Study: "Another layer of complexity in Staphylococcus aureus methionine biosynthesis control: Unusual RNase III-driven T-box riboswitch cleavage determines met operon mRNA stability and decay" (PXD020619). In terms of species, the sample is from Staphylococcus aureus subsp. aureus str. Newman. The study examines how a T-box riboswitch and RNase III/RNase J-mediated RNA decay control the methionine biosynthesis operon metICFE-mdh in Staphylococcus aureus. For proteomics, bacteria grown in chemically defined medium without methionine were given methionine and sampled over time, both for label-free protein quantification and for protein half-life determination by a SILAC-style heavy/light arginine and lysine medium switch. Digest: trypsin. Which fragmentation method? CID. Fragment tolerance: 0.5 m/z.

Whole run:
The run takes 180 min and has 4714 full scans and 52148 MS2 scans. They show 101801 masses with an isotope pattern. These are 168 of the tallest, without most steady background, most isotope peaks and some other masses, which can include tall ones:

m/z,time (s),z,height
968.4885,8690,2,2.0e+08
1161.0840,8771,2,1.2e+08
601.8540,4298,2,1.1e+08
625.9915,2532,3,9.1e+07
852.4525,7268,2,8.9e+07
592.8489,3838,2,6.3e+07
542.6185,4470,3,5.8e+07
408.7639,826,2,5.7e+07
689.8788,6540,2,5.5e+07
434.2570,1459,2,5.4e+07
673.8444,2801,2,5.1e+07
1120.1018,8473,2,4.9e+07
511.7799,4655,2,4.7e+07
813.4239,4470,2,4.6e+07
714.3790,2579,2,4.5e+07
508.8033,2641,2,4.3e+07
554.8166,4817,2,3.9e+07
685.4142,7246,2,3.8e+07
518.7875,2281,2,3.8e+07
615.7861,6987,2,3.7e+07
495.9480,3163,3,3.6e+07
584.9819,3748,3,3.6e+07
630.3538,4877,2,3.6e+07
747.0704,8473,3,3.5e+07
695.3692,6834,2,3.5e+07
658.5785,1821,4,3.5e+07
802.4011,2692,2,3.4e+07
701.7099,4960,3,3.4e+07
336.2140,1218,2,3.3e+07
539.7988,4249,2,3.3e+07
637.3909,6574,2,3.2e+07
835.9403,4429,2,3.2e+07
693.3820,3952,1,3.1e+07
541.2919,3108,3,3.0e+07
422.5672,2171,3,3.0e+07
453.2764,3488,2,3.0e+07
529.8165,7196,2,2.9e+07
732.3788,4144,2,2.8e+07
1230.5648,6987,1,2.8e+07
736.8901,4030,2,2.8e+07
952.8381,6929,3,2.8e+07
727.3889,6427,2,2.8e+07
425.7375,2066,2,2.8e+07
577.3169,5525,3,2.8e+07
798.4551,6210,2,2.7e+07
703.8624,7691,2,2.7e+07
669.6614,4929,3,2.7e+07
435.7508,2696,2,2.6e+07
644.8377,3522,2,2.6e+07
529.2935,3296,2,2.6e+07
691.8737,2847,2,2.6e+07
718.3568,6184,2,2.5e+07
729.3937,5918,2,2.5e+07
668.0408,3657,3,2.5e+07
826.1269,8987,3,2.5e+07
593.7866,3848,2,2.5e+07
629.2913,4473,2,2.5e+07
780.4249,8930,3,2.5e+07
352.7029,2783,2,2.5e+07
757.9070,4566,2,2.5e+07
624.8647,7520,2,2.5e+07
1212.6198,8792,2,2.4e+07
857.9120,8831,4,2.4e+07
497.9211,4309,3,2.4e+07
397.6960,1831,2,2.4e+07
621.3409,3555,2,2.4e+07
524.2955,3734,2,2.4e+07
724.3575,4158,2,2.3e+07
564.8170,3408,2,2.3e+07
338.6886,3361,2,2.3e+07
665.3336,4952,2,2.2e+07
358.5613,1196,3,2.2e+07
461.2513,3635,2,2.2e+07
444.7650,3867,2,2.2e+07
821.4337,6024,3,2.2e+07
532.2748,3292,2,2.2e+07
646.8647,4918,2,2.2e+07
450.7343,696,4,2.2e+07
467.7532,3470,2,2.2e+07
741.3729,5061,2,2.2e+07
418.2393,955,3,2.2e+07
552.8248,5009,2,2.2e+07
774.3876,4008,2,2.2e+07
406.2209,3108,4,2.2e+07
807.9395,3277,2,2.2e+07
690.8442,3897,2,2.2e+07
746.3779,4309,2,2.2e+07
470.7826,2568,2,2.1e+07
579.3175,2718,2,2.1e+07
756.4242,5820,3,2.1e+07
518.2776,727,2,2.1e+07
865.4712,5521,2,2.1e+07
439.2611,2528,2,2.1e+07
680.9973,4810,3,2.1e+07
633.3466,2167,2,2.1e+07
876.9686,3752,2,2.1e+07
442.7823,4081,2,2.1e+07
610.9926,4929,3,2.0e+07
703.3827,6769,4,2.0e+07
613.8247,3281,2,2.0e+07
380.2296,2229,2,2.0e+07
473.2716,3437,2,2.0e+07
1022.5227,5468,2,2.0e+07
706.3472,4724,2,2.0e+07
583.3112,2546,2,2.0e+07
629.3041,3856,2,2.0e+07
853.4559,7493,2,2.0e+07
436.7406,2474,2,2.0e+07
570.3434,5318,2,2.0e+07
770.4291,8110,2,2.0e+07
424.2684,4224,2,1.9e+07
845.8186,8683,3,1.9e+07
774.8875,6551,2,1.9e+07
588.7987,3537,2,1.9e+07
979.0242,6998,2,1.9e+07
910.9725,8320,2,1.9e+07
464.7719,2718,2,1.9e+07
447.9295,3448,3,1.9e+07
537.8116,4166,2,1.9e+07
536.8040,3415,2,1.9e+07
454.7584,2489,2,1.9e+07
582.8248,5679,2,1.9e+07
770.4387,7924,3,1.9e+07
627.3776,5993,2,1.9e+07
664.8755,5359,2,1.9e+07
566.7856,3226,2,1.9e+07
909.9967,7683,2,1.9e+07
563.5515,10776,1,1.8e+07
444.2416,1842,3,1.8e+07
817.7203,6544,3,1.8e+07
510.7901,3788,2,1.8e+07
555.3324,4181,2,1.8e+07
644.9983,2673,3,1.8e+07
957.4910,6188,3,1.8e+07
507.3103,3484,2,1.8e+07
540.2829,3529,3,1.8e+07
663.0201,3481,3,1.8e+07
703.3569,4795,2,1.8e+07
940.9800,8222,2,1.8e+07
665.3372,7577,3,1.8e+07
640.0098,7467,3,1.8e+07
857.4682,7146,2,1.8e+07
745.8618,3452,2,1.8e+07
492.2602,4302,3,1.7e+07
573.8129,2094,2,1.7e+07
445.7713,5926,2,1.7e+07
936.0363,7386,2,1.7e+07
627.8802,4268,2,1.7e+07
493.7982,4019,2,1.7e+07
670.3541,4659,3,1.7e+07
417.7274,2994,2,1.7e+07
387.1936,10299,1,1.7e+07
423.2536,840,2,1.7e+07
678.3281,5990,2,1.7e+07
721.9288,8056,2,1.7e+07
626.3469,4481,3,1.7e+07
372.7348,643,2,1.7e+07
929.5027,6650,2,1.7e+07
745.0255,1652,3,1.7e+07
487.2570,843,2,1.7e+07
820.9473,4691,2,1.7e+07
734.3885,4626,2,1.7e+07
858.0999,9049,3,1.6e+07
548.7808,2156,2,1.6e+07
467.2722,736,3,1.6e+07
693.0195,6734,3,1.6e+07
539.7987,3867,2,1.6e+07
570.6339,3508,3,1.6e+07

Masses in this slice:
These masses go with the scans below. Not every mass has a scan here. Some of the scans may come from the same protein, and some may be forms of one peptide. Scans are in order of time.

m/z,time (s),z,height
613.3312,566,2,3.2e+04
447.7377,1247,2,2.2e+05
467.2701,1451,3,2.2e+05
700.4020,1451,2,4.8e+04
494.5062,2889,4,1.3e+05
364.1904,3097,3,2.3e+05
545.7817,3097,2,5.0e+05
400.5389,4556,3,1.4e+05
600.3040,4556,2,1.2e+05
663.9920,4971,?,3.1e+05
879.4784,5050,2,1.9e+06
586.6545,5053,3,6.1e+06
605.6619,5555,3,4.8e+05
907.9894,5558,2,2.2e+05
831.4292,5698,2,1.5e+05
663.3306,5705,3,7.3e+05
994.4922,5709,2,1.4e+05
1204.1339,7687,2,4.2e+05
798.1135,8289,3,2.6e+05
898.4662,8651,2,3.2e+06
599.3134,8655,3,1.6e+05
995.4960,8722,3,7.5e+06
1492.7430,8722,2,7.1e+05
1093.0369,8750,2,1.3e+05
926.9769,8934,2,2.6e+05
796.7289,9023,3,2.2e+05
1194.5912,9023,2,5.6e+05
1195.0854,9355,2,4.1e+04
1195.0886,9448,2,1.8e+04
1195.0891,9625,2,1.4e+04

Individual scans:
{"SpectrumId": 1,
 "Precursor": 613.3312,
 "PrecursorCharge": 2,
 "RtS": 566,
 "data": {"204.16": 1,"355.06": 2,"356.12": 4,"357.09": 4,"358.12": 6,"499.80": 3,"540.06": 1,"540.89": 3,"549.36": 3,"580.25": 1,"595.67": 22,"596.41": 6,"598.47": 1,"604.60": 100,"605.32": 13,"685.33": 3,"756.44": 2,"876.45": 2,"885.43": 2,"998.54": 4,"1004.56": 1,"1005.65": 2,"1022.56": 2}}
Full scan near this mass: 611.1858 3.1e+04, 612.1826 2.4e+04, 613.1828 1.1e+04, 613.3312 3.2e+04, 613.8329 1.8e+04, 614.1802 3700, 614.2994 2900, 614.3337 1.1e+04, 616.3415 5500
Peak annotations:
204.16 y2
499.80 y9 2+
549.36 y10 2+
604.60 prec-H2O 2+
685.33 y6
756.44 y7
876.45 b8-NH3
885.43 y8
998.54 y9
1004.56 b9-H2O
1005.65 b9-NH3
1022.56 b9
Call: QVIEASHKEGK
Confidence: 0.99
Runners-up: n/a
From: Phosphoenolpyruvate-protein phosphotransferase (ptsI, P51183)

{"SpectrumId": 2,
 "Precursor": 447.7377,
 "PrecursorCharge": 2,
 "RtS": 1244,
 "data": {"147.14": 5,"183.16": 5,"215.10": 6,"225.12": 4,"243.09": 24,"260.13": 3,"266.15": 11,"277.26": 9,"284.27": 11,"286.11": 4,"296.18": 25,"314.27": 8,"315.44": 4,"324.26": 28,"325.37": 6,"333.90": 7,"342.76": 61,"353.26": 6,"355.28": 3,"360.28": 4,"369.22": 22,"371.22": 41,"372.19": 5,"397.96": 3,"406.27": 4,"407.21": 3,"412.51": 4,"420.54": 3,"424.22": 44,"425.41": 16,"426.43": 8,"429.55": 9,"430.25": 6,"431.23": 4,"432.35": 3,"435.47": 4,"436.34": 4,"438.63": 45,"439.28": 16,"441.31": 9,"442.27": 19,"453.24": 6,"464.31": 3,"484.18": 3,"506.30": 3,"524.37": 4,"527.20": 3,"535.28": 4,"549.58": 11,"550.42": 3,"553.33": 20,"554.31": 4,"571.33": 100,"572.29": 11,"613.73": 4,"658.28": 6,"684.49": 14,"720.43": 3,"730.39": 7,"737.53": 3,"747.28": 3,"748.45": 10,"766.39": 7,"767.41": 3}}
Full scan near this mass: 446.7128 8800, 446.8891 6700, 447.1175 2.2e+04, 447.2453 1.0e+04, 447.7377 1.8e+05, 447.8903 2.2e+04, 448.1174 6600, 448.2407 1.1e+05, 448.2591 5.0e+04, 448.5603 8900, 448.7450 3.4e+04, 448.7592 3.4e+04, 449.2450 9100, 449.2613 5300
Peak annotations:
147.14 y1
183.16 a2
266.15 y2-H2O
277.26 y5-H2O 2+
284.27 y2
296.18 a3
324.26 b3
342.76 y6 2+
353.26 y3-H2O
371.22 y3
372.19 y3 M+1
436.34 b4-NH3
438.63 prec-H2O 2+
442.27 y4
453.24 b4
506.30 b5-H2O
524.37 b5
553.33 y5-H2O
571.33 y5
572.29 y5 M+1
684.49 y6
720.43 a7
730.39 b7-H2O
748.45 b7
Call: (-17.03)-QVIEASHK
Confidence: 0.99
Runners-up: n/a
From: Phosphoenolpyruvate-protein phosphotransferase (ptsI, P51183)

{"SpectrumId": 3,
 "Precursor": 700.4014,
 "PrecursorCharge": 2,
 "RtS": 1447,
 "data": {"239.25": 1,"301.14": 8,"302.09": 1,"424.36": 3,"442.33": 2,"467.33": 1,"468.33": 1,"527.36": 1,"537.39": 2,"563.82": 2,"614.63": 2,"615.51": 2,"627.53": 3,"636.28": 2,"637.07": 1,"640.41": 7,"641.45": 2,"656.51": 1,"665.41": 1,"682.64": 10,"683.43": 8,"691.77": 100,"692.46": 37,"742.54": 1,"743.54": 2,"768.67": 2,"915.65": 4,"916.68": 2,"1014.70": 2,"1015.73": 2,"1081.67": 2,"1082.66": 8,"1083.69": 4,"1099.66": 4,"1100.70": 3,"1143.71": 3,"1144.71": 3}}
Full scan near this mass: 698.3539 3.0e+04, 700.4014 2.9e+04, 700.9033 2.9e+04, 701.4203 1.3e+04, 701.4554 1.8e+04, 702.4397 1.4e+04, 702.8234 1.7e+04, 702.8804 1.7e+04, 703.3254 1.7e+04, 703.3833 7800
Peak annotations:
301.14 y3
467.33 b4-H2O
468.33 b4-NH3
640.41 y6
641.45 y6 M+1
691.77 prec-H2O 2+
743.54 b6-NH3
915.65 y8
916.68 y8 M+1
1014.70 y9
1015.73 y9 M+1
1081.67 b9-H2O
1082.66 b9-NH3
1083.69 b9-NH3 M+1
1099.66 b9
1100.70 b9 M+1
1143.71 y10
1144.71 y10 M+1
Call: QKEVFKPIEPGK
Confidence: 0.99
Runners-up: n/a
From: Cysteine--tRNA ligase (cysS, A6QEI2)

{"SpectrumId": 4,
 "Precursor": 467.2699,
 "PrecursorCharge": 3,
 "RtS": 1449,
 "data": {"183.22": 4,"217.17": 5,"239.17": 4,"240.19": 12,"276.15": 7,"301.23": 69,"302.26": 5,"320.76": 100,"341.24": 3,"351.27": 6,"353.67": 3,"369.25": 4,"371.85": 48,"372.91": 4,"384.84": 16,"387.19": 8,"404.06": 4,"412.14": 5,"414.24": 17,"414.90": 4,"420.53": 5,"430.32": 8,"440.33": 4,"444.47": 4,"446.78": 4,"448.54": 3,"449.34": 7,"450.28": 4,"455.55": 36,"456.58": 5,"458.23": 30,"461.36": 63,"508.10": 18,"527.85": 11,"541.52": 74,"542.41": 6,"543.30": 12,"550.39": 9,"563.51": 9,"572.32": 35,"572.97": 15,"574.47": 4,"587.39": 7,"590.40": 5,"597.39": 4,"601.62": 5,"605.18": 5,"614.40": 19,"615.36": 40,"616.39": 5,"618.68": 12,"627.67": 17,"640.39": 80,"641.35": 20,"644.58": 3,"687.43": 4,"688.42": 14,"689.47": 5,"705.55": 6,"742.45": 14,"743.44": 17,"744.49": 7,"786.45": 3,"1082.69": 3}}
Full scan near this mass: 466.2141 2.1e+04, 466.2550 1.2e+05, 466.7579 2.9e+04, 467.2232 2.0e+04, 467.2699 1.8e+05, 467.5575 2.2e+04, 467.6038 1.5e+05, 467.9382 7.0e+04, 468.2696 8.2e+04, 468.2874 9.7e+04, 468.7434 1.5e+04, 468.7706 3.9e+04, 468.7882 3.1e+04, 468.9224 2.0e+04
Peak annotations:
239.17 b2-H2O
240.19 b2-NH3
301.23 y3
320.76 y6 2+
369.25 b3-NH3
371.85 b6-H2O 2+
384.84 y7 2+
412.14 y4-H2O
430.32 y4
458.23 y8 2+
461.36 prec-H2O 3+
508.10 y9 2+
541.52 b9-H2O 2+
543.30 y5
550.39 b9 2+
563.51 y10-H2O 2+
572.32 y10 2+
614.40 b5-H2O
615.36 b5-NH3
616.39 b5-NH3 M+1
627.67 b11 2+ or y11-H2O 2+
640.39 y6
641.35 y6 M+1
742.45 b6-H2O
743.44 b6-NH3
744.49 b6-NH3 M+1
Call: QKEVFKPIEPGK
Confidence: 0.99
Runners-up: n/a
From: Cysteine--tRNA ligase (cysS, A6QEI2)

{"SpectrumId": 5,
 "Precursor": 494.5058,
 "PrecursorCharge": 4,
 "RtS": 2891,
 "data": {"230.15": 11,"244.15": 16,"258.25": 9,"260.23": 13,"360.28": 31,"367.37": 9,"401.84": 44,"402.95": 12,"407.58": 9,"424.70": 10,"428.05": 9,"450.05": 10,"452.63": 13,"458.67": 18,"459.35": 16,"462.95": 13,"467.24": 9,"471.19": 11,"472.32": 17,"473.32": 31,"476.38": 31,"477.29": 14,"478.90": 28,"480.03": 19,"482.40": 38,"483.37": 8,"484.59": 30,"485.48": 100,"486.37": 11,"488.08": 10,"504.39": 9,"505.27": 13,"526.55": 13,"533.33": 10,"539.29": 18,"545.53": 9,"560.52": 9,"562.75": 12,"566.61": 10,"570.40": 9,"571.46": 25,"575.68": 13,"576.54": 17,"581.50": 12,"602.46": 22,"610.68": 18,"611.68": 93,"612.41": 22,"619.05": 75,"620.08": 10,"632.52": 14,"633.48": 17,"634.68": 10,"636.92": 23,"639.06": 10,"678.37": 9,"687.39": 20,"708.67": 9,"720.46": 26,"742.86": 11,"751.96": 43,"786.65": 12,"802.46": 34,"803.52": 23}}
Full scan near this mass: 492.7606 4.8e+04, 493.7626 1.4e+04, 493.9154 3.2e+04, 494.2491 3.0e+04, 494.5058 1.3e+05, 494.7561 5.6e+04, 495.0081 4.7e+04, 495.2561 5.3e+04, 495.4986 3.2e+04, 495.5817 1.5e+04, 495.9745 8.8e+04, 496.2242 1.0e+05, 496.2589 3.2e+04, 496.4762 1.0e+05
Peak annotations:
360.28 y3
450.05 b8 2+
473.32 y4
482.40 y8 2+
570.40 b5
571.46 b10 2+
602.46 y5
636.92 b11 2+
687.39 b12 2+
751.96 b13 2+
Call: RQIN(+0.98)GLSKNEMTELANR
Confidence: 0.85
Runners-up: RQ(+0.98)INGLSKNEMTELANR, probability 0.05
From: Phosphoenolpyruvate-protein phosphotransferase (ptsI, P51183)

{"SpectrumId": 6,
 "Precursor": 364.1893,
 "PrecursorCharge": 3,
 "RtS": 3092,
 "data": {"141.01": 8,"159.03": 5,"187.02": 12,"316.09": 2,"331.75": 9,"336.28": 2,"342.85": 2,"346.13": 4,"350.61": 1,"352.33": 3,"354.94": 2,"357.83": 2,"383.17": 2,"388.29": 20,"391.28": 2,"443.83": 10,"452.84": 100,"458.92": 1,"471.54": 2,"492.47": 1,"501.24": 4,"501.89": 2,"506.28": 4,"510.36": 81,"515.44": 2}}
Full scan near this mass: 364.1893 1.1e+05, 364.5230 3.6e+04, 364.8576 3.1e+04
Peak annotations:
159.03 a2
187.02 b2
316.09 b3
331.75 y5 2+
388.29 y6 2+
443.83 y7-H2O 2+
452.84 y7 2+
501.24 y8-H2O 2+
506.28 y4
510.36 y8 2+
Call: ADEIRDMLK
Confidence: 0.99
Runners-up: n/a
From: Cysteine--tRNA ligase (cysS, A6QEI2)

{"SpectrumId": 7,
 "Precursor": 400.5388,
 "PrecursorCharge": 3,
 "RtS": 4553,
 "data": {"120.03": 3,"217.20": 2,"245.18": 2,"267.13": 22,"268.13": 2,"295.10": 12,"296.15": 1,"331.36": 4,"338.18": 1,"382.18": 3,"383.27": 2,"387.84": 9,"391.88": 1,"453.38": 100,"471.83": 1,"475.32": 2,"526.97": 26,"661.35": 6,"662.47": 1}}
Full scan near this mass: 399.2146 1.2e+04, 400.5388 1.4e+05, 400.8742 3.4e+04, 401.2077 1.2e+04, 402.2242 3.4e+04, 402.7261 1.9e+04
Peak annotations:
267.13 a2
295.10 b2
331.36 y5 2+
387.84 y6 2+
453.38 y7 2+
526.97 y8 2+
661.35 y5
662.47 y5 M+1
Call: FFMISVHYR
Confidence: 0.99
Runners-up: n/a
From: Cysteine--tRNA ligase (cysS, A6QEI2)

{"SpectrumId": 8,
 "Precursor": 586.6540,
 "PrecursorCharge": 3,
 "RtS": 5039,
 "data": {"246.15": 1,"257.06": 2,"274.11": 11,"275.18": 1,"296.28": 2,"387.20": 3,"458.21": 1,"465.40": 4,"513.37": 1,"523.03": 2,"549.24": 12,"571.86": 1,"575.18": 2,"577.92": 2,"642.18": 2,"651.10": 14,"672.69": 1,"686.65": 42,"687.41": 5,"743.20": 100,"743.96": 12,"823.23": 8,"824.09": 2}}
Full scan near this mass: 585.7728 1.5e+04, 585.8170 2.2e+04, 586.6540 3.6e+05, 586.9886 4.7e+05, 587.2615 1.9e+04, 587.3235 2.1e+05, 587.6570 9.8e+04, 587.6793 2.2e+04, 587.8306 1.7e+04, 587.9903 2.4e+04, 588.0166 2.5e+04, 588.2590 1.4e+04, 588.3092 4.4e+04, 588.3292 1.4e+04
Peak annotations:
274.11 b2
387.20 b3
465.40 y7 2+
523.03 y8 2+
549.24 y13 3+
651.10 y10 2+
686.65 y11 2+
743.20 y12 2+
823.23 y13 2+
Call: LC(+57.02)LAQQDIFRPQLR
Confidence: 0.99
Runners-up: n/a
From: Phosphoenolpyruvate-protein phosphotransferase (ptsI, P51183)

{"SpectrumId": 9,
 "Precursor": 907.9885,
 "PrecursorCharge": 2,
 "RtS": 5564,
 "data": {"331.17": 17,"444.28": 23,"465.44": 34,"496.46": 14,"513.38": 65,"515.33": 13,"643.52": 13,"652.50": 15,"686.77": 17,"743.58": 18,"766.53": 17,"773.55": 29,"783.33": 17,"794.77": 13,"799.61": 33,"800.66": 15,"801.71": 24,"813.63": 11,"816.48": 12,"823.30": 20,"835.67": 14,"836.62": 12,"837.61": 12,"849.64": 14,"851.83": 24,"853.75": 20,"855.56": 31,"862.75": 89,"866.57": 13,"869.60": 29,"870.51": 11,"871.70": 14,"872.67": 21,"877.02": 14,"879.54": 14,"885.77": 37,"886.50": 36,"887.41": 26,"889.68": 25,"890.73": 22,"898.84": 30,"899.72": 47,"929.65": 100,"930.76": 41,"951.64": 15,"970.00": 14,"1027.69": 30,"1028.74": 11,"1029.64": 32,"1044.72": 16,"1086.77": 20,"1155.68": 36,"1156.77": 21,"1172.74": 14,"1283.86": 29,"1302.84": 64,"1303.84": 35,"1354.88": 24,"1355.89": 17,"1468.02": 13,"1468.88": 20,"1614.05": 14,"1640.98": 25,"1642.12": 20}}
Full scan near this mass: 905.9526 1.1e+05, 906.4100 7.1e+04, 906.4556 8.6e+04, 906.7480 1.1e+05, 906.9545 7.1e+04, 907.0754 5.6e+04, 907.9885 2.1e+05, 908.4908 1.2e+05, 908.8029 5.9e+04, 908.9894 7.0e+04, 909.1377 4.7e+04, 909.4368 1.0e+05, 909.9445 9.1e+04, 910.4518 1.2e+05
Relative to scan 8, the neutral mass is about 57.02 Da heavier. Recurring here: scan 8's y7 2+ and y13 2+. Shifted by that mass: scan 8's b2 to 331.17, b3 to 444.28.
Peak annotations:
331.17 b2
444.28 b3
465.44 y7 2+
496.46 y4-NH3
513.38 y4
515.33 b4
643.52 b5
652.50 y5-NH3
816.48 y6
823.30 y13 2+
886.50 b7
887.41 b7 M+1
898.84 prec-H2O 2+
929.65 y7
930.76 y7 M+1
1027.69 y8-NH3
1028.74 y8-NH3 M+1
1044.72 y8
1155.68 y9-NH3
1156.77 y9-NH3 M+1
1172.74 y9
1302.84 b10
1303.84 b10 M+1
1640.98 b13
1642.12 b13 M+1
Call: (+57.02)-LC(+57.02)LAQQDIFRPQLR
Confidence: 0.90
Runners-up: n/a
From: Phosphoenolpyruvate-protein phosphotransferase (ptsI, P51183)

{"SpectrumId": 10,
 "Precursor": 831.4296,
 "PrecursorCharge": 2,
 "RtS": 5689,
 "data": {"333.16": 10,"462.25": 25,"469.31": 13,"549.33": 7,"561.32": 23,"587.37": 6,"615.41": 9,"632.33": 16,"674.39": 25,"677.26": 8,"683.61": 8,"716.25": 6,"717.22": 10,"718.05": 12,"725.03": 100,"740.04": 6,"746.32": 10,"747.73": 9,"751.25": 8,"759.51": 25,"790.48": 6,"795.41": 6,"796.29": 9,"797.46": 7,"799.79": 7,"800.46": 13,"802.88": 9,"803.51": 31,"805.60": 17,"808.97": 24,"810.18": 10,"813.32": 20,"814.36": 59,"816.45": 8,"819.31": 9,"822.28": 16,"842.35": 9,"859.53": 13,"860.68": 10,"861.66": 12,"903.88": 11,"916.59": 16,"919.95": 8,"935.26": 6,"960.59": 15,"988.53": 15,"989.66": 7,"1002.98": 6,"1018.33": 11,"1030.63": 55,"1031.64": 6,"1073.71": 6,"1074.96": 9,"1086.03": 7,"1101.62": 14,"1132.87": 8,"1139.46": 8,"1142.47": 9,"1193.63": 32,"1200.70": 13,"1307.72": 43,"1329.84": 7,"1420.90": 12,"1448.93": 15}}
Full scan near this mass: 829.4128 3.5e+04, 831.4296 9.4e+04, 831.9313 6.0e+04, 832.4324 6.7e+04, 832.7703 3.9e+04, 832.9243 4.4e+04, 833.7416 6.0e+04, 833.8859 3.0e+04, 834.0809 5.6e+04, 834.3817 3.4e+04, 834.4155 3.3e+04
Peak annotations:
333.16 y3
462.25 y4
469.31 b4
561.32 y5
615.41 b5-NH3
632.33 b5
674.39 y6
746.32 b6
759.51 y13 2+
803.51 y7
859.53 b7
916.59 y8
988.53 b8
989.66 b8 M+1
1030.63 y9
1031.64 y9 M+1
1073.71 a9
1101.62 b9
1193.63 y10
1200.70 b10
1307.72 y11
1329.84 b11
1420.90 y12
Call: (+57.02)-SPINYNLELVESAR
Confidence: 0.90
Runners-up: n/a
From: Cysteine--tRNA ligase (cysS, A6QEI2)

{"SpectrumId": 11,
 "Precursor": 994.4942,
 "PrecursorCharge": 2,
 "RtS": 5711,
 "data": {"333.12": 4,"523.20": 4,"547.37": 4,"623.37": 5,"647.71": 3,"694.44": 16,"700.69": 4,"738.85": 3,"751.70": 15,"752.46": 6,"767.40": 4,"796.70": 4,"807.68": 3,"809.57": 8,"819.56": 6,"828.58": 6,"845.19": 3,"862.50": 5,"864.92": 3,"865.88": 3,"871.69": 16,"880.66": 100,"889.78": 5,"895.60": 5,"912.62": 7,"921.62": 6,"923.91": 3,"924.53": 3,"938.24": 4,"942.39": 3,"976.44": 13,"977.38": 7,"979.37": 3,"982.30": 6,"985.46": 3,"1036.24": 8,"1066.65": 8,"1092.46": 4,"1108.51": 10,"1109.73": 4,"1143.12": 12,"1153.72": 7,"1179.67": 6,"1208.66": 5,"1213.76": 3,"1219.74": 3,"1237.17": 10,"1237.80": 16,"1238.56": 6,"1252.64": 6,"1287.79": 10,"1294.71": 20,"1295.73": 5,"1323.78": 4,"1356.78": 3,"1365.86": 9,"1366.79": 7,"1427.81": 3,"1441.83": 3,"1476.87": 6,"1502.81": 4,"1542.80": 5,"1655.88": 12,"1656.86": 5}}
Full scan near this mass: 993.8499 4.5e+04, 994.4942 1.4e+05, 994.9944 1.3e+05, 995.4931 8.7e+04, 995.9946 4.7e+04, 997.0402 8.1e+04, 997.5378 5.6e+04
Peak annotations:
333.12 y2
547.37 y4
623.37 b6
694.44 y5
751.70 b7
809.57 y6
845.19 y14 2+
862.50 b8-H2O
871.69 y15-H2O 2+
880.66 b8 or y15 2+
938.24 y16 2+
1066.65 b10
1108.51 y9
1179.67 b11
1219.74 y10-H2O
1237.80 y10
1294.71 b12
1295.73 b12 M+1
1365.86 y11
1366.79 y11 M+1
1441.83 b13
1502.81 y12
1542.80 b14
1655.88 b15
1656.86 b15 M+1
Call: IDAGEHKEDALDFTLWK
Confidence: 0.99
Runners-up: n/a
From: Cysteine--tRNA ligase (cysS, A6QEI2)

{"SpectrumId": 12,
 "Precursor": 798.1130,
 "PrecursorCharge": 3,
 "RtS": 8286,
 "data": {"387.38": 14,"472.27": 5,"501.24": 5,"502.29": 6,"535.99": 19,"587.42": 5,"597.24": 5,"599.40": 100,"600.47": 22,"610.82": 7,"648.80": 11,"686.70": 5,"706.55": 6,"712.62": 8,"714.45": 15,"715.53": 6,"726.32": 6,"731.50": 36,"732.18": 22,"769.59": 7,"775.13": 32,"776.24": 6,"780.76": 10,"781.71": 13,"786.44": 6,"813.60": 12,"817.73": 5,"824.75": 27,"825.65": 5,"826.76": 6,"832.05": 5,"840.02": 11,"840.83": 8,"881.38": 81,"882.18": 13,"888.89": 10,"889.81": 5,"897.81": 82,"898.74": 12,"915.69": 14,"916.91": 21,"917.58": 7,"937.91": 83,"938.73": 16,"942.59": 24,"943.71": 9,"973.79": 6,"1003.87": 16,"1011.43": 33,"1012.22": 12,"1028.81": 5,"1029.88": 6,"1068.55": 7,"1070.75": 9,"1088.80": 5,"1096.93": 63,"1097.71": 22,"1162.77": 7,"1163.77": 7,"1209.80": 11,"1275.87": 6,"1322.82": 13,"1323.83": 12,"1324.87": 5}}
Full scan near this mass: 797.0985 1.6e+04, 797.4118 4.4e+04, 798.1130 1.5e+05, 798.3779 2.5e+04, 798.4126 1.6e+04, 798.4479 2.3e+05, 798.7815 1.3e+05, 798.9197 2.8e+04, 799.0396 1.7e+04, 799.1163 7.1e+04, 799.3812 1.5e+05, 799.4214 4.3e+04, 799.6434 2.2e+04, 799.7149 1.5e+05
Peak annotations:
387.38 y3
501.24 b5-H2O
535.99 y9 2+
599.40 y5
600.47 y5 M+1
648.80 y11 2+
706.55 y12 2+
712.62 y18 3+
714.45 y6
715.53 y6 M+1
731.50 y19 3+
775.13 y13 2+
781.71 b14-H2O 2+
813.60 y7
824.75 y14 2+
840.02 b15 2+
881.38 y15 2+
897.81 b16 2+
937.91 y16 2+
942.59 y8
943.71 y8 M+1
1003.87 b18 2+
1011.43 y17 2+
1070.75 y9
1096.93 y19 2+
1209.80 b11
1322.82 b12
1323.83 b12 M+1
Call: SLGNFILVHDIIKEVDPDVLR
Confidence: 0.99
Runners-up: n/a
From: Cysteine--tRNA ligase (cysS, A6QEI2)

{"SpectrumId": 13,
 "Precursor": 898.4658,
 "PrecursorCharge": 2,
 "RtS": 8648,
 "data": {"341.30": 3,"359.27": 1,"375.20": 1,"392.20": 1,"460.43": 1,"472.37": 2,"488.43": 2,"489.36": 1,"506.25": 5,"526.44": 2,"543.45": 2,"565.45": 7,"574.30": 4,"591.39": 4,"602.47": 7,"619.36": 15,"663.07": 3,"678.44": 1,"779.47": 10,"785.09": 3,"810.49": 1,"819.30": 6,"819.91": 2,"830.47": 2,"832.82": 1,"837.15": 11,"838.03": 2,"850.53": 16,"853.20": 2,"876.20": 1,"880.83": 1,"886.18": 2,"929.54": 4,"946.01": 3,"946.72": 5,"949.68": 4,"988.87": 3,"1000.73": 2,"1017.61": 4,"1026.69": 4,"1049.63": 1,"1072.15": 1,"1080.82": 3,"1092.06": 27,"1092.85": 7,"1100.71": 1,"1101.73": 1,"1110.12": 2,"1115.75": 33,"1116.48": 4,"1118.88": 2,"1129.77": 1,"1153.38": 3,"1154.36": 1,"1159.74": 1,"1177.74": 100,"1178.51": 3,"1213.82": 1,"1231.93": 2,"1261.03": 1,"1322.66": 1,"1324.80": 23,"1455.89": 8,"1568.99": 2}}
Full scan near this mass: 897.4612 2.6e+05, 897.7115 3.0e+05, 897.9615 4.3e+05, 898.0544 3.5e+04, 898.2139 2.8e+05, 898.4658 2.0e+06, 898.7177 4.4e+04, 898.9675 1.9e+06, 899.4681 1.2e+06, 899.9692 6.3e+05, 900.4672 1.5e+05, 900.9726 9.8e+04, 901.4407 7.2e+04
Peak annotations:
341.30 b3
472.37 b4
565.45 y4
591.39 a5
602.47 b5-NH3
619.36 b5
663.07 y11 2+
779.47 y6
785.09 y13 2+
850.53 y7
929.54 b8-NH3
946.72 b8
949.68 y8
1017.61 b9
1080.82 y9
1177.74 y10
1324.80 y11
1455.89 y12
Call: LNIMFPMVATINEFR
Confidence: 0.99
Runners-up: n/a
From: Phosphoenolpyruvate-protein phosphotransferase (ptsI, P51183)

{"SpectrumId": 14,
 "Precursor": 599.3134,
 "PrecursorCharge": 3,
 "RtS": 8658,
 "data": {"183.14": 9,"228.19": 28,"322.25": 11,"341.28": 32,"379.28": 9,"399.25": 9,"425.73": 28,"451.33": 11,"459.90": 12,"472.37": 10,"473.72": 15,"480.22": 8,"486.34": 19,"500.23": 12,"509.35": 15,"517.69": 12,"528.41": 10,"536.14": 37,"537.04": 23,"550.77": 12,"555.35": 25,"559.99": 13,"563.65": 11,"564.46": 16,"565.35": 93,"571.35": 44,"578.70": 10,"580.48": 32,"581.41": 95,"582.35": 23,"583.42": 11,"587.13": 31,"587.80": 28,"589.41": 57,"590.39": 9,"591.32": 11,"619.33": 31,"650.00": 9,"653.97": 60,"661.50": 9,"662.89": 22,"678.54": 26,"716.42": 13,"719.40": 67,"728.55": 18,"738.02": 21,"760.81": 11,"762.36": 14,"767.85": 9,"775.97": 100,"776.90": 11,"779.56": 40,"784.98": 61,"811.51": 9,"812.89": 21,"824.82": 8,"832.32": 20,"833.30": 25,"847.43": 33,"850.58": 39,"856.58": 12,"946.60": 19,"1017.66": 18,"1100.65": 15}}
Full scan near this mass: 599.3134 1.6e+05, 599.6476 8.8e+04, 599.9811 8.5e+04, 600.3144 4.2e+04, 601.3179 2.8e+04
Same neutral mass as scan 13, at another charge and at about the same time. Shared peaks include scan 13's b5, b8, b9, y4, y6, y7, y11 2+ and y13 2+.
Peak annotations:
228.19 b2
322.25 y2
341.28 b3
425.73 y7 2+
451.33 y3
472.37 b4
473.72 b8 2+
509.35 b9 2+
559.99 b10 2+
565.35 y4
589.41 y10 2+
619.33 b5
662.89 y11 2+
678.54 y5
716.42 b6
728.55 y12 2+
738.02 b13 2+
762.36 y6-NH3
779.56 y6
784.98 y13 2+
811.51 b14 2+
847.43 b7
850.58 y7
946.60 b8
1017.66 b9
1100.65 b10-H2O
Call: LNIMFPMVATINEFR
Confidence: 0.99
Runners-up: n/a
From: Phosphoenolpyruvate-protein phosphotransferase (ptsI, P51183)

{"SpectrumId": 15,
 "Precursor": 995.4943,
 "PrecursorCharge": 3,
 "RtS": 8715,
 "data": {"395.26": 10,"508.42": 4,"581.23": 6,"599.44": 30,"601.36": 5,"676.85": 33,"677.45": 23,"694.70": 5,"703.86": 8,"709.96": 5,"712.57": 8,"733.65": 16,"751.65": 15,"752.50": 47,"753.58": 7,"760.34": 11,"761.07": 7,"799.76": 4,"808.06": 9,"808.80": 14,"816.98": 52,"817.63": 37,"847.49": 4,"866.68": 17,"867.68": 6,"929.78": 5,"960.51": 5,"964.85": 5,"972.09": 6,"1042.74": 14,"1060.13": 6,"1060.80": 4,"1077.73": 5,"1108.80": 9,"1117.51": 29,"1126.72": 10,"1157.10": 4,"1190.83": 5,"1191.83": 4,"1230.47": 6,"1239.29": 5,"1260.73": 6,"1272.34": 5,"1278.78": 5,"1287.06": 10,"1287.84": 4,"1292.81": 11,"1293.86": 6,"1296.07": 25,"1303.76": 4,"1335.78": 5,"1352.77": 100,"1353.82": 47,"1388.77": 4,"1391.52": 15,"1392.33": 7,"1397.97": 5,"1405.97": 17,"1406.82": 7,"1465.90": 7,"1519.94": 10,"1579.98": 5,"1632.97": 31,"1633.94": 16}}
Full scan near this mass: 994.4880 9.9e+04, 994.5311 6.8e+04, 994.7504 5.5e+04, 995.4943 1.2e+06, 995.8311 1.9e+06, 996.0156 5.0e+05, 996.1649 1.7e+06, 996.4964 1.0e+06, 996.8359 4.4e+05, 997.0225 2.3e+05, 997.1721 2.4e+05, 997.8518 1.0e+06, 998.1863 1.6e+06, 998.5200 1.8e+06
Peak annotations:
395.26 y3
508.42 y4
676.85 y11 2+
694.70 b13-H2O 2+
703.86 b13 2+
733.65 y12 2+
751.65 b14-H2O 2+
752.50 y6
753.58 y6 M+1
760.34 b14 2+
808.06 b15-H2O 2+
816.98 b15 2+
866.68 y7
867.68 y7 M+1
972.09 y16 2+
1042.74 b10
1060.13 b19 2+
1117.51 b20 2+
1126.72 y9
1239.29 b22 2+
1287.06 b23-H2O 2+
1292.81 b12
1293.86 b12 M+1
1296.07 b23 2+
1335.78 y11-NH3
1352.77 y11
1353.82 y11 M+1
1405.97 b25 2+ or b13
1465.90 y12
1519.94 b14
1579.98 y13
1632.97 b15
1633.94 b15 M+1
Call: TLDIGGDKELSYLNLPEEMNPFLGYR
Confidence: 0.90
Runners-up: n/a
From: Phosphoenolpyruvate-protein phosphotransferase (ptsI, P51183)

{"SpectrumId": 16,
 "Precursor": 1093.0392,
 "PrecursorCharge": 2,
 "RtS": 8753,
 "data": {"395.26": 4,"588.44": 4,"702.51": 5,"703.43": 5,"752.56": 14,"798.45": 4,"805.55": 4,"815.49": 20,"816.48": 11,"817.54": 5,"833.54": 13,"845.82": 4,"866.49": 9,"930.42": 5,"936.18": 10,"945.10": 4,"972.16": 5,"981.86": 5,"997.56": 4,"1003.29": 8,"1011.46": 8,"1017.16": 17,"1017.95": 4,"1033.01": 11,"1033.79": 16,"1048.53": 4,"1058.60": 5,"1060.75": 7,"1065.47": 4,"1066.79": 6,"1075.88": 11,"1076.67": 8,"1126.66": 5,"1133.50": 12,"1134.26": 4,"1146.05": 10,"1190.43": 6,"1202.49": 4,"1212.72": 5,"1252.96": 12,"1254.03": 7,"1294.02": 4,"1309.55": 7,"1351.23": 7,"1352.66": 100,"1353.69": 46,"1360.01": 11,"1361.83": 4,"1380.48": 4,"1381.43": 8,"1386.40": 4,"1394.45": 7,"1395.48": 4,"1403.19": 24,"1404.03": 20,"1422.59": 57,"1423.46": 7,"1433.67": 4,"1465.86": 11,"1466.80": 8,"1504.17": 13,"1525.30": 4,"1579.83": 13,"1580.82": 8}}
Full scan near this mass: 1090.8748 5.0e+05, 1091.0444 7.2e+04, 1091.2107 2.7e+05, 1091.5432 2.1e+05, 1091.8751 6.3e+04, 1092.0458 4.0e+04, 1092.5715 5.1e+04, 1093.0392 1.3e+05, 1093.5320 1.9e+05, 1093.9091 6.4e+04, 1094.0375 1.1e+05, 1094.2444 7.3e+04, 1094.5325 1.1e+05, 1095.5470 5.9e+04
Compared with scan 15, this peptide measures about 799.40 Da lighter. Recurring here: scan 15's y3, y6, y7, y9, y11, y12, y13 and y16 2+. Moved by the same mass: scan 15's b15 to 833.54 (b7 here).
Peak annotations:
395.26 y3
588.44 b5-H2O
702.51 b6-H2O
703.43 b6-NH3
752.56 y6
805.55 a7
815.49 b7-H2O
833.54 b7
866.49 y7
930.42 b8
972.16 y16 2+
997.56 y8
1126.66 y9
1352.66 y11
1353.69 y11 M+1
1433.67 b12
1465.86 y12
1466.80 y12 M+1
1579.83 y13
1580.82 y13 M+1
Call: ELSYLNLPEEMNPFLGYR
Confidence: 0.99
Runners-up: n/a
From: Phosphoenolpyruvate-protein phosphotransferase (ptsI, P51183)

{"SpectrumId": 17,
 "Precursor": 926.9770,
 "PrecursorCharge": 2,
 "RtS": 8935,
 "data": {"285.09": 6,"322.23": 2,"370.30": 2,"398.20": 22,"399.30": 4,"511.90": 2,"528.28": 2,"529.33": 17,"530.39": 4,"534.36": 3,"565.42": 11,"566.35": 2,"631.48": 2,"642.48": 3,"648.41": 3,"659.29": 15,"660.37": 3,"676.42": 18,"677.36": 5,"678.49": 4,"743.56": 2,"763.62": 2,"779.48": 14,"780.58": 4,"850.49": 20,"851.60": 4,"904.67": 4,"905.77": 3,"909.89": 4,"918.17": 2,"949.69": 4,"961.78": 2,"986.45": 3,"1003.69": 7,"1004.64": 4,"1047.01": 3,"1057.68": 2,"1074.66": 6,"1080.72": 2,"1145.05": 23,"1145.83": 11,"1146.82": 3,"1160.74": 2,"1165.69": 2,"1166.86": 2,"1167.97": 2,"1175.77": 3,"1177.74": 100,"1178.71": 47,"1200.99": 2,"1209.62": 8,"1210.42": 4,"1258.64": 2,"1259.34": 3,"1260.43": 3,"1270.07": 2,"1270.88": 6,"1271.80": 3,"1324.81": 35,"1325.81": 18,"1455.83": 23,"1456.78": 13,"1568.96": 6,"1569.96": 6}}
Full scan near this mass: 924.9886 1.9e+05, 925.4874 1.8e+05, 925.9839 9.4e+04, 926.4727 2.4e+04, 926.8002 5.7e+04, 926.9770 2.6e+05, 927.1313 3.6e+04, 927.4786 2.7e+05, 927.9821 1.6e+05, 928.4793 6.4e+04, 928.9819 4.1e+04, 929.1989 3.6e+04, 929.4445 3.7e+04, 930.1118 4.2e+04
Against scan 14, the neutral mass is about 57.02 Da heavier. The peaks in common include scan 14's y2, y4, y5, y6 and y7. Shifted by that mass: scan 14's b3 to 398.20, b4 to 529.33, b5 to 676.42, b7 to 904.67, b8 to 1003.69.
Peak annotations:
322.23 y2
370.30 a3
398.20 b3
399.30 b3 M+1
529.33 b4
530.39 b4 M+1
565.42 y4
566.35 y4 M+1
648.41 a5
659.29 b5-NH3
676.42 b5
677.36 b5 M+1
678.49 y5
779.48 y6
780.58 y6 M+1
850.49 y7
851.60 y7 M+1
904.67 b7
905.77 b7 M+1
949.69 y8
1003.69 b8
1004.64 b8 M+1
1057.68 b9-NH3
1074.66 b9
1080.72 y9
1160.74 y10-NH3
1175.77 b10
1177.74 y10
1178.71 y10 M+1
1270.88 b11-H2O
1324.81 y11
1325.81 y11 M+1
1455.83 y12
1456.78 y12 M+1
1568.96 y13
1569.96 y13 M+1
Call: (+57.02)-LNIMFPMVATINEFR
Confidence: 0.70
Runners-up: n/a
From: Phosphoenolpyruvate-protein phosphotransferase (ptsI, P51183), if the peptide is right

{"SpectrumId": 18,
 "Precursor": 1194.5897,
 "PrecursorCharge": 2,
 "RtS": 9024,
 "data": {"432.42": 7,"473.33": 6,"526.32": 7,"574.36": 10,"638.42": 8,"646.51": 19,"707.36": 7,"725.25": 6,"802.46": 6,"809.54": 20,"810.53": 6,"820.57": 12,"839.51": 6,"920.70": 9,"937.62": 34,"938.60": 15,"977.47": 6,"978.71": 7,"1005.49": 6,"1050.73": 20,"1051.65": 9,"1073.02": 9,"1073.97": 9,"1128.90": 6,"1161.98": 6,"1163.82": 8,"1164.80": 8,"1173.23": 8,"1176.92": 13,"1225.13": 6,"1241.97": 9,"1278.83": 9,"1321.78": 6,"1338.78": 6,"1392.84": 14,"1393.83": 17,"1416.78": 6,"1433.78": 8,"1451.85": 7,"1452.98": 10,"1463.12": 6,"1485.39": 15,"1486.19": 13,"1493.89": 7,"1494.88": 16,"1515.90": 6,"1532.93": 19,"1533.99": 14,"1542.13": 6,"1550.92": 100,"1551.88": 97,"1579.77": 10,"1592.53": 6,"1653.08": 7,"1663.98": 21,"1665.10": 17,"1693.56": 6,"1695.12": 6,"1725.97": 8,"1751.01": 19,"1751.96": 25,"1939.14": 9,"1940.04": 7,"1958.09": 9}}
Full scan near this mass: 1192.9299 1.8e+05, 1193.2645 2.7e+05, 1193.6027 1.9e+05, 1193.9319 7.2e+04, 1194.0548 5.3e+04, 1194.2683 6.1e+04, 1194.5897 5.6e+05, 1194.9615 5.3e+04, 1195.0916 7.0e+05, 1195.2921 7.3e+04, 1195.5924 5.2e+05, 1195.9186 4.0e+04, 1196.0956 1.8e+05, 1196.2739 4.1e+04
Peak annotations:
432.42 y4
473.33 b4-H2O
638.42 b5
646.51 y6
707.36 b6-H2O
809.54 y7
820.57 b7-H2O
937.62 y8
938.60 y8 M+1
978.71 b9-H2O
1050.73 y9
1051.65 y9 M+1
1163.82 y10
1278.83 y11
1321.78 b12-NH3
1338.78 b12
1392.84 y12
1433.78 b13-H2O
1451.85 b13
1493.89 y13
1532.93 y14-H2O
1533.99 y14-H2O M+1
1550.92 y14
1551.88 y14 M+1
1579.77 b14
1663.98 y15
1665.10 y15 M+1
1725.97 b15-NH3
1751.01 y16
1751.96 y16 M+1
1939.14 b17-H2O
Call: EVDFFSIGTNDLIQYTLAADR
Confidence: 0.99
Runners-up: n/a
From: Phosphoenolpyruvate-protein phosphotransferase (ptsI, P51183)

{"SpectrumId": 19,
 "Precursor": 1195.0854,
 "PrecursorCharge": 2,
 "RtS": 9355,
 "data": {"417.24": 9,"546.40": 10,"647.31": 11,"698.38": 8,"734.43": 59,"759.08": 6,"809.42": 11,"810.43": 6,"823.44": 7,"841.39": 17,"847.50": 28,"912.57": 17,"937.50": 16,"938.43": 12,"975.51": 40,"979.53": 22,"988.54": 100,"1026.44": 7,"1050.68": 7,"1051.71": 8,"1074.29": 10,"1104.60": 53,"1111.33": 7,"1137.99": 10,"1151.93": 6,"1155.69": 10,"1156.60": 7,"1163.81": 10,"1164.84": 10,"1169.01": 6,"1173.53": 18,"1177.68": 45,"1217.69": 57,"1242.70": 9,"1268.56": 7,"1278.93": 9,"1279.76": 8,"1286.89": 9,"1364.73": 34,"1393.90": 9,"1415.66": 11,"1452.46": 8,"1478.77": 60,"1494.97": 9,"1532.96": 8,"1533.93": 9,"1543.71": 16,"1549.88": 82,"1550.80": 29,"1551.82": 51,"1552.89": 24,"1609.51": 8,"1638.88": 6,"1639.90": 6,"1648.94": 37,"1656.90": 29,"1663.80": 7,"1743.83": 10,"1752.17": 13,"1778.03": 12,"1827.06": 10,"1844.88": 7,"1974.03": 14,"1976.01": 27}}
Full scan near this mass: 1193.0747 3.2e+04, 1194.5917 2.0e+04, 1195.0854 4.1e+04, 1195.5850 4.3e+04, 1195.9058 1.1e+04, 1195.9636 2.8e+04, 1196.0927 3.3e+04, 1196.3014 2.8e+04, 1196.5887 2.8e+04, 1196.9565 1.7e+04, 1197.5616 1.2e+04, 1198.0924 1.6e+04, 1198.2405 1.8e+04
Compared with scan 18, this peptide measures about 0.99 Da heavier. The peaks in common include that scan's y7, y8, y9, y10 and y11.
Peak annotations:
809.42 y7
937.50 y8
938.43 y8 M+1
1050.68 y9
1111.33 b10
1163.81 y10
1278.93 y11
1279.76 y11 M+1
1393.90 y12
1494.97 y13
1533.93 y14-H2O
1551.82 y14
1552.89 y14 M+1
1743.83 b15
1827.06 b16-H2O
1844.88 b16
Call: EVDFFSIGTN(+0.98)DLIQYTLAADR
Confidence: 0.80
Runners-up: EVDFFSIGTNDLIQ(+0.98)YTLAADR, probability 0.05
From: Phosphoenolpyruvate-protein phosphotransferase (ptsI, P51183)

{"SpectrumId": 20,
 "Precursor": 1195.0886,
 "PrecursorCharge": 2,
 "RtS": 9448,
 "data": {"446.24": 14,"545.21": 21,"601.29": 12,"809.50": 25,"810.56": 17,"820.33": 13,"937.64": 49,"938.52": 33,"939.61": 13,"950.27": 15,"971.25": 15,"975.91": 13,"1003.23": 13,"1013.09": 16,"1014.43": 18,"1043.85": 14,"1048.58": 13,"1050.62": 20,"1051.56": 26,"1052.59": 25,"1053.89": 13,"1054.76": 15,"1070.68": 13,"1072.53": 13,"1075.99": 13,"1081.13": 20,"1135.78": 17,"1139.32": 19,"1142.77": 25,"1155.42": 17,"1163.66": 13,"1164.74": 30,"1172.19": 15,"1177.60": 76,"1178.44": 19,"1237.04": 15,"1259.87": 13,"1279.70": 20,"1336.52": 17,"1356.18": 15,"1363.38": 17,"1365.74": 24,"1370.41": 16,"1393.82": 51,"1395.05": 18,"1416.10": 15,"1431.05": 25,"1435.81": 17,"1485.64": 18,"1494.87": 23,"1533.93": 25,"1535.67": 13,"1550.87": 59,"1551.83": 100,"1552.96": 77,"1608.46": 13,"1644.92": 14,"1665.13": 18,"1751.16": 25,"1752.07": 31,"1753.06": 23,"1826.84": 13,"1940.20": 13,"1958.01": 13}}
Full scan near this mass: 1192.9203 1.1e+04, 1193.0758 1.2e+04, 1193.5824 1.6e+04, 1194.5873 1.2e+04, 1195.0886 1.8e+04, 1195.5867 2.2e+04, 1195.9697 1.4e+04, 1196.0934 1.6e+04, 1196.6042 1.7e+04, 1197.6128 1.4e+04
Peak annotations:
545.21 y5
809.50 y7
820.33 b7-H2O
950.27 y17 2+
1051.56 y9
1081.13 y19 2+
1164.74 y10
1279.70 y11
1393.82 y12
1494.87 y13
1551.83 y14
1552.96 y14 M+1
1665.13 y15
1752.07 y16
1753.06 y16 M+1
1826.84 b16-H2O
1958.01 b17
Call: EVDFFSIGTNDLIQ(+0.98)YTLAADR
Confidence: 0.55
Runners-up: EVDFFSIGTN(+0.98)DLIQYTLAADR, probability 0.35
From: Phosphoenolpyruvate-protein phosphotransferase (ptsI, P51183)

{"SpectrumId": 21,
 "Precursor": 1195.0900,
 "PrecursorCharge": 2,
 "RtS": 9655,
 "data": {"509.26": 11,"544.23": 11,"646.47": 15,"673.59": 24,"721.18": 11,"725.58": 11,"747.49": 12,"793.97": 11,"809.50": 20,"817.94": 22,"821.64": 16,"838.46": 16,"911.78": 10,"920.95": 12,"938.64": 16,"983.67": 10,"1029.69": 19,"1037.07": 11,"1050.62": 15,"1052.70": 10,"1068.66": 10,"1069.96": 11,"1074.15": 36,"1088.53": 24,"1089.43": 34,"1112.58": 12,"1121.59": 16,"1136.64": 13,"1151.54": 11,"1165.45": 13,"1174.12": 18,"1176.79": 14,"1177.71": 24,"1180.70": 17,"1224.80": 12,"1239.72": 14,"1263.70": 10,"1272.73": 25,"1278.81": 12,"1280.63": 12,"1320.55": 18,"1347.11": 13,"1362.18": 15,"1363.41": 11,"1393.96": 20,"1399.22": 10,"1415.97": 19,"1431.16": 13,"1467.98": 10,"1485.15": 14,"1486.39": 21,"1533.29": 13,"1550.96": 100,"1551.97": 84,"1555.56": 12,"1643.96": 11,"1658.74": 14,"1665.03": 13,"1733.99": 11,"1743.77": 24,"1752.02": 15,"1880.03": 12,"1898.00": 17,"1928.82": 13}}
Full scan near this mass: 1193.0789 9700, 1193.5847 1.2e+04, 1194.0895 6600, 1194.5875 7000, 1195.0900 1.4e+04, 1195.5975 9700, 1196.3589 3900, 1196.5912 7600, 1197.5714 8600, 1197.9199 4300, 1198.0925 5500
Peak annotations:
646.47 y6
747.49 y13 2+
809.50 y7
838.46 b7
1050.62 y9
1278.81 y11
1550.96 y14
1551.97 y14 M+1
1733.99 y16-NH3
1880.03 y17-H2O
1898.00 y17
Call: EVDFFSIGTNDLIQYTLAADR as its M+1 isotope
Confidence: 0.60
Runners-up: EVDFFSIGTN(+0.98)DLIQYTLAADR, probability 0.10; EVDFFSIGTNDLIQ(+0.98)YTLAADR, probability 0.05
From: Phosphoenolpyruvate-protein phosphotransferase (ptsI, P51183), if the peptide is right

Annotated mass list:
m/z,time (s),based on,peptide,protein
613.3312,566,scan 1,QVIEASHKEGK,ptsI
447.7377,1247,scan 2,(-17.03)-QVIEASHK,ptsI
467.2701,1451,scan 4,QKEVFKPIEPGK,cysS
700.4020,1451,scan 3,QKEVFKPIEPGK,cysS
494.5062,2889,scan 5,RQIN(+0.98)GLSKNEMTELANR (site uncertain),ptsI
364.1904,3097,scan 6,ADEIRDMLK,cysS
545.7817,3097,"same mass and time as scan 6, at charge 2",ADEIRDMLK,cysS
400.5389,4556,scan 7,FFMISVHYR,cysS
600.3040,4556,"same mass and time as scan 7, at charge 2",FFMISVHYR,cysS
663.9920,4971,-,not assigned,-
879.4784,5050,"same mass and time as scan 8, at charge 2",LC(+57.02)LAQQDIFRPQLR,ptsI
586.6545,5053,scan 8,LC(+57.02)LAQQDIFRPQLR,ptsI
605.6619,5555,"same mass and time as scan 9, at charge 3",(+57.02)-LC(+57.02)LAQQDIFRPQLR,ptsI
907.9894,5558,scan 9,(+57.02)-LC(+57.02)LAQQDIFRPQLR,ptsI
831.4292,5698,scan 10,(+57.02)-SPINYNLELVESAR,cysS
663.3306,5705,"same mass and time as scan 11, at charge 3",IDAGEHKEDALDFTLWK,cysS
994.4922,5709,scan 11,IDAGEHKEDALDFTLWK,cysS
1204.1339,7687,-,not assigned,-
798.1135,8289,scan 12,SLGNFILVHDIIKEVDPDVLR,cysS
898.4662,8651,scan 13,LNIMFPMVATINEFR,ptsI
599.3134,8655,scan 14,LNIMFPMVATINEFR,ptsI
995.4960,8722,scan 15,TLDIGGDKELSYLNLPEEMNPFLGYR,ptsI
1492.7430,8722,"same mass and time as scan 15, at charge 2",TLDIGGDKELSYLNLPEEMNPFLGYR,ptsI
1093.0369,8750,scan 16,ELSYLNLPEEMNPFLGYR,ptsI
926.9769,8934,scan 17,(+57.02)-LNIMFPMVATINEFR (uncertain),"ptsI, if the peptide is right"
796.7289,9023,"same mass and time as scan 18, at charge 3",EVDFFSIGTNDLIQYTLAADR,ptsI
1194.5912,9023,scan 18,EVDFFSIGTNDLIQYTLAADR,ptsI
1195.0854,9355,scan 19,EVDFFSIGTN(+0.98)DLIQYTLAADR (site uncertain),ptsI
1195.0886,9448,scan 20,EVDFFSIGTNDLIQ(+0.98)YTLAADR (site uncertain),ptsI
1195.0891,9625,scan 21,EVDFFSIGTNDLIQYTLAADR as its M+1 isotope (uncertain),"ptsI, if the peptide is right"

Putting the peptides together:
- Scans 1, 2, 5, 8, 9, 13, 14, 15, 16, 18, 19 and 20: 8 peptides of Phosphoenolpyruvate-protein phosphotransferase (ptsI, P51183). These scans cover residues 335-360, 364-377, 388-402, 447-467, 489-499 and 537-553 of its 572 residues. Scans 17 and 21 may belong here too.
- Scans 3, 4, 6, 7, 10, 11 and 12: 6 peptides of Cysteine--tRNA ligase (cysS, A6QEI2). These scans cover residues 11-22, 168-184, 269-312 and 440-448 of its 466 residues.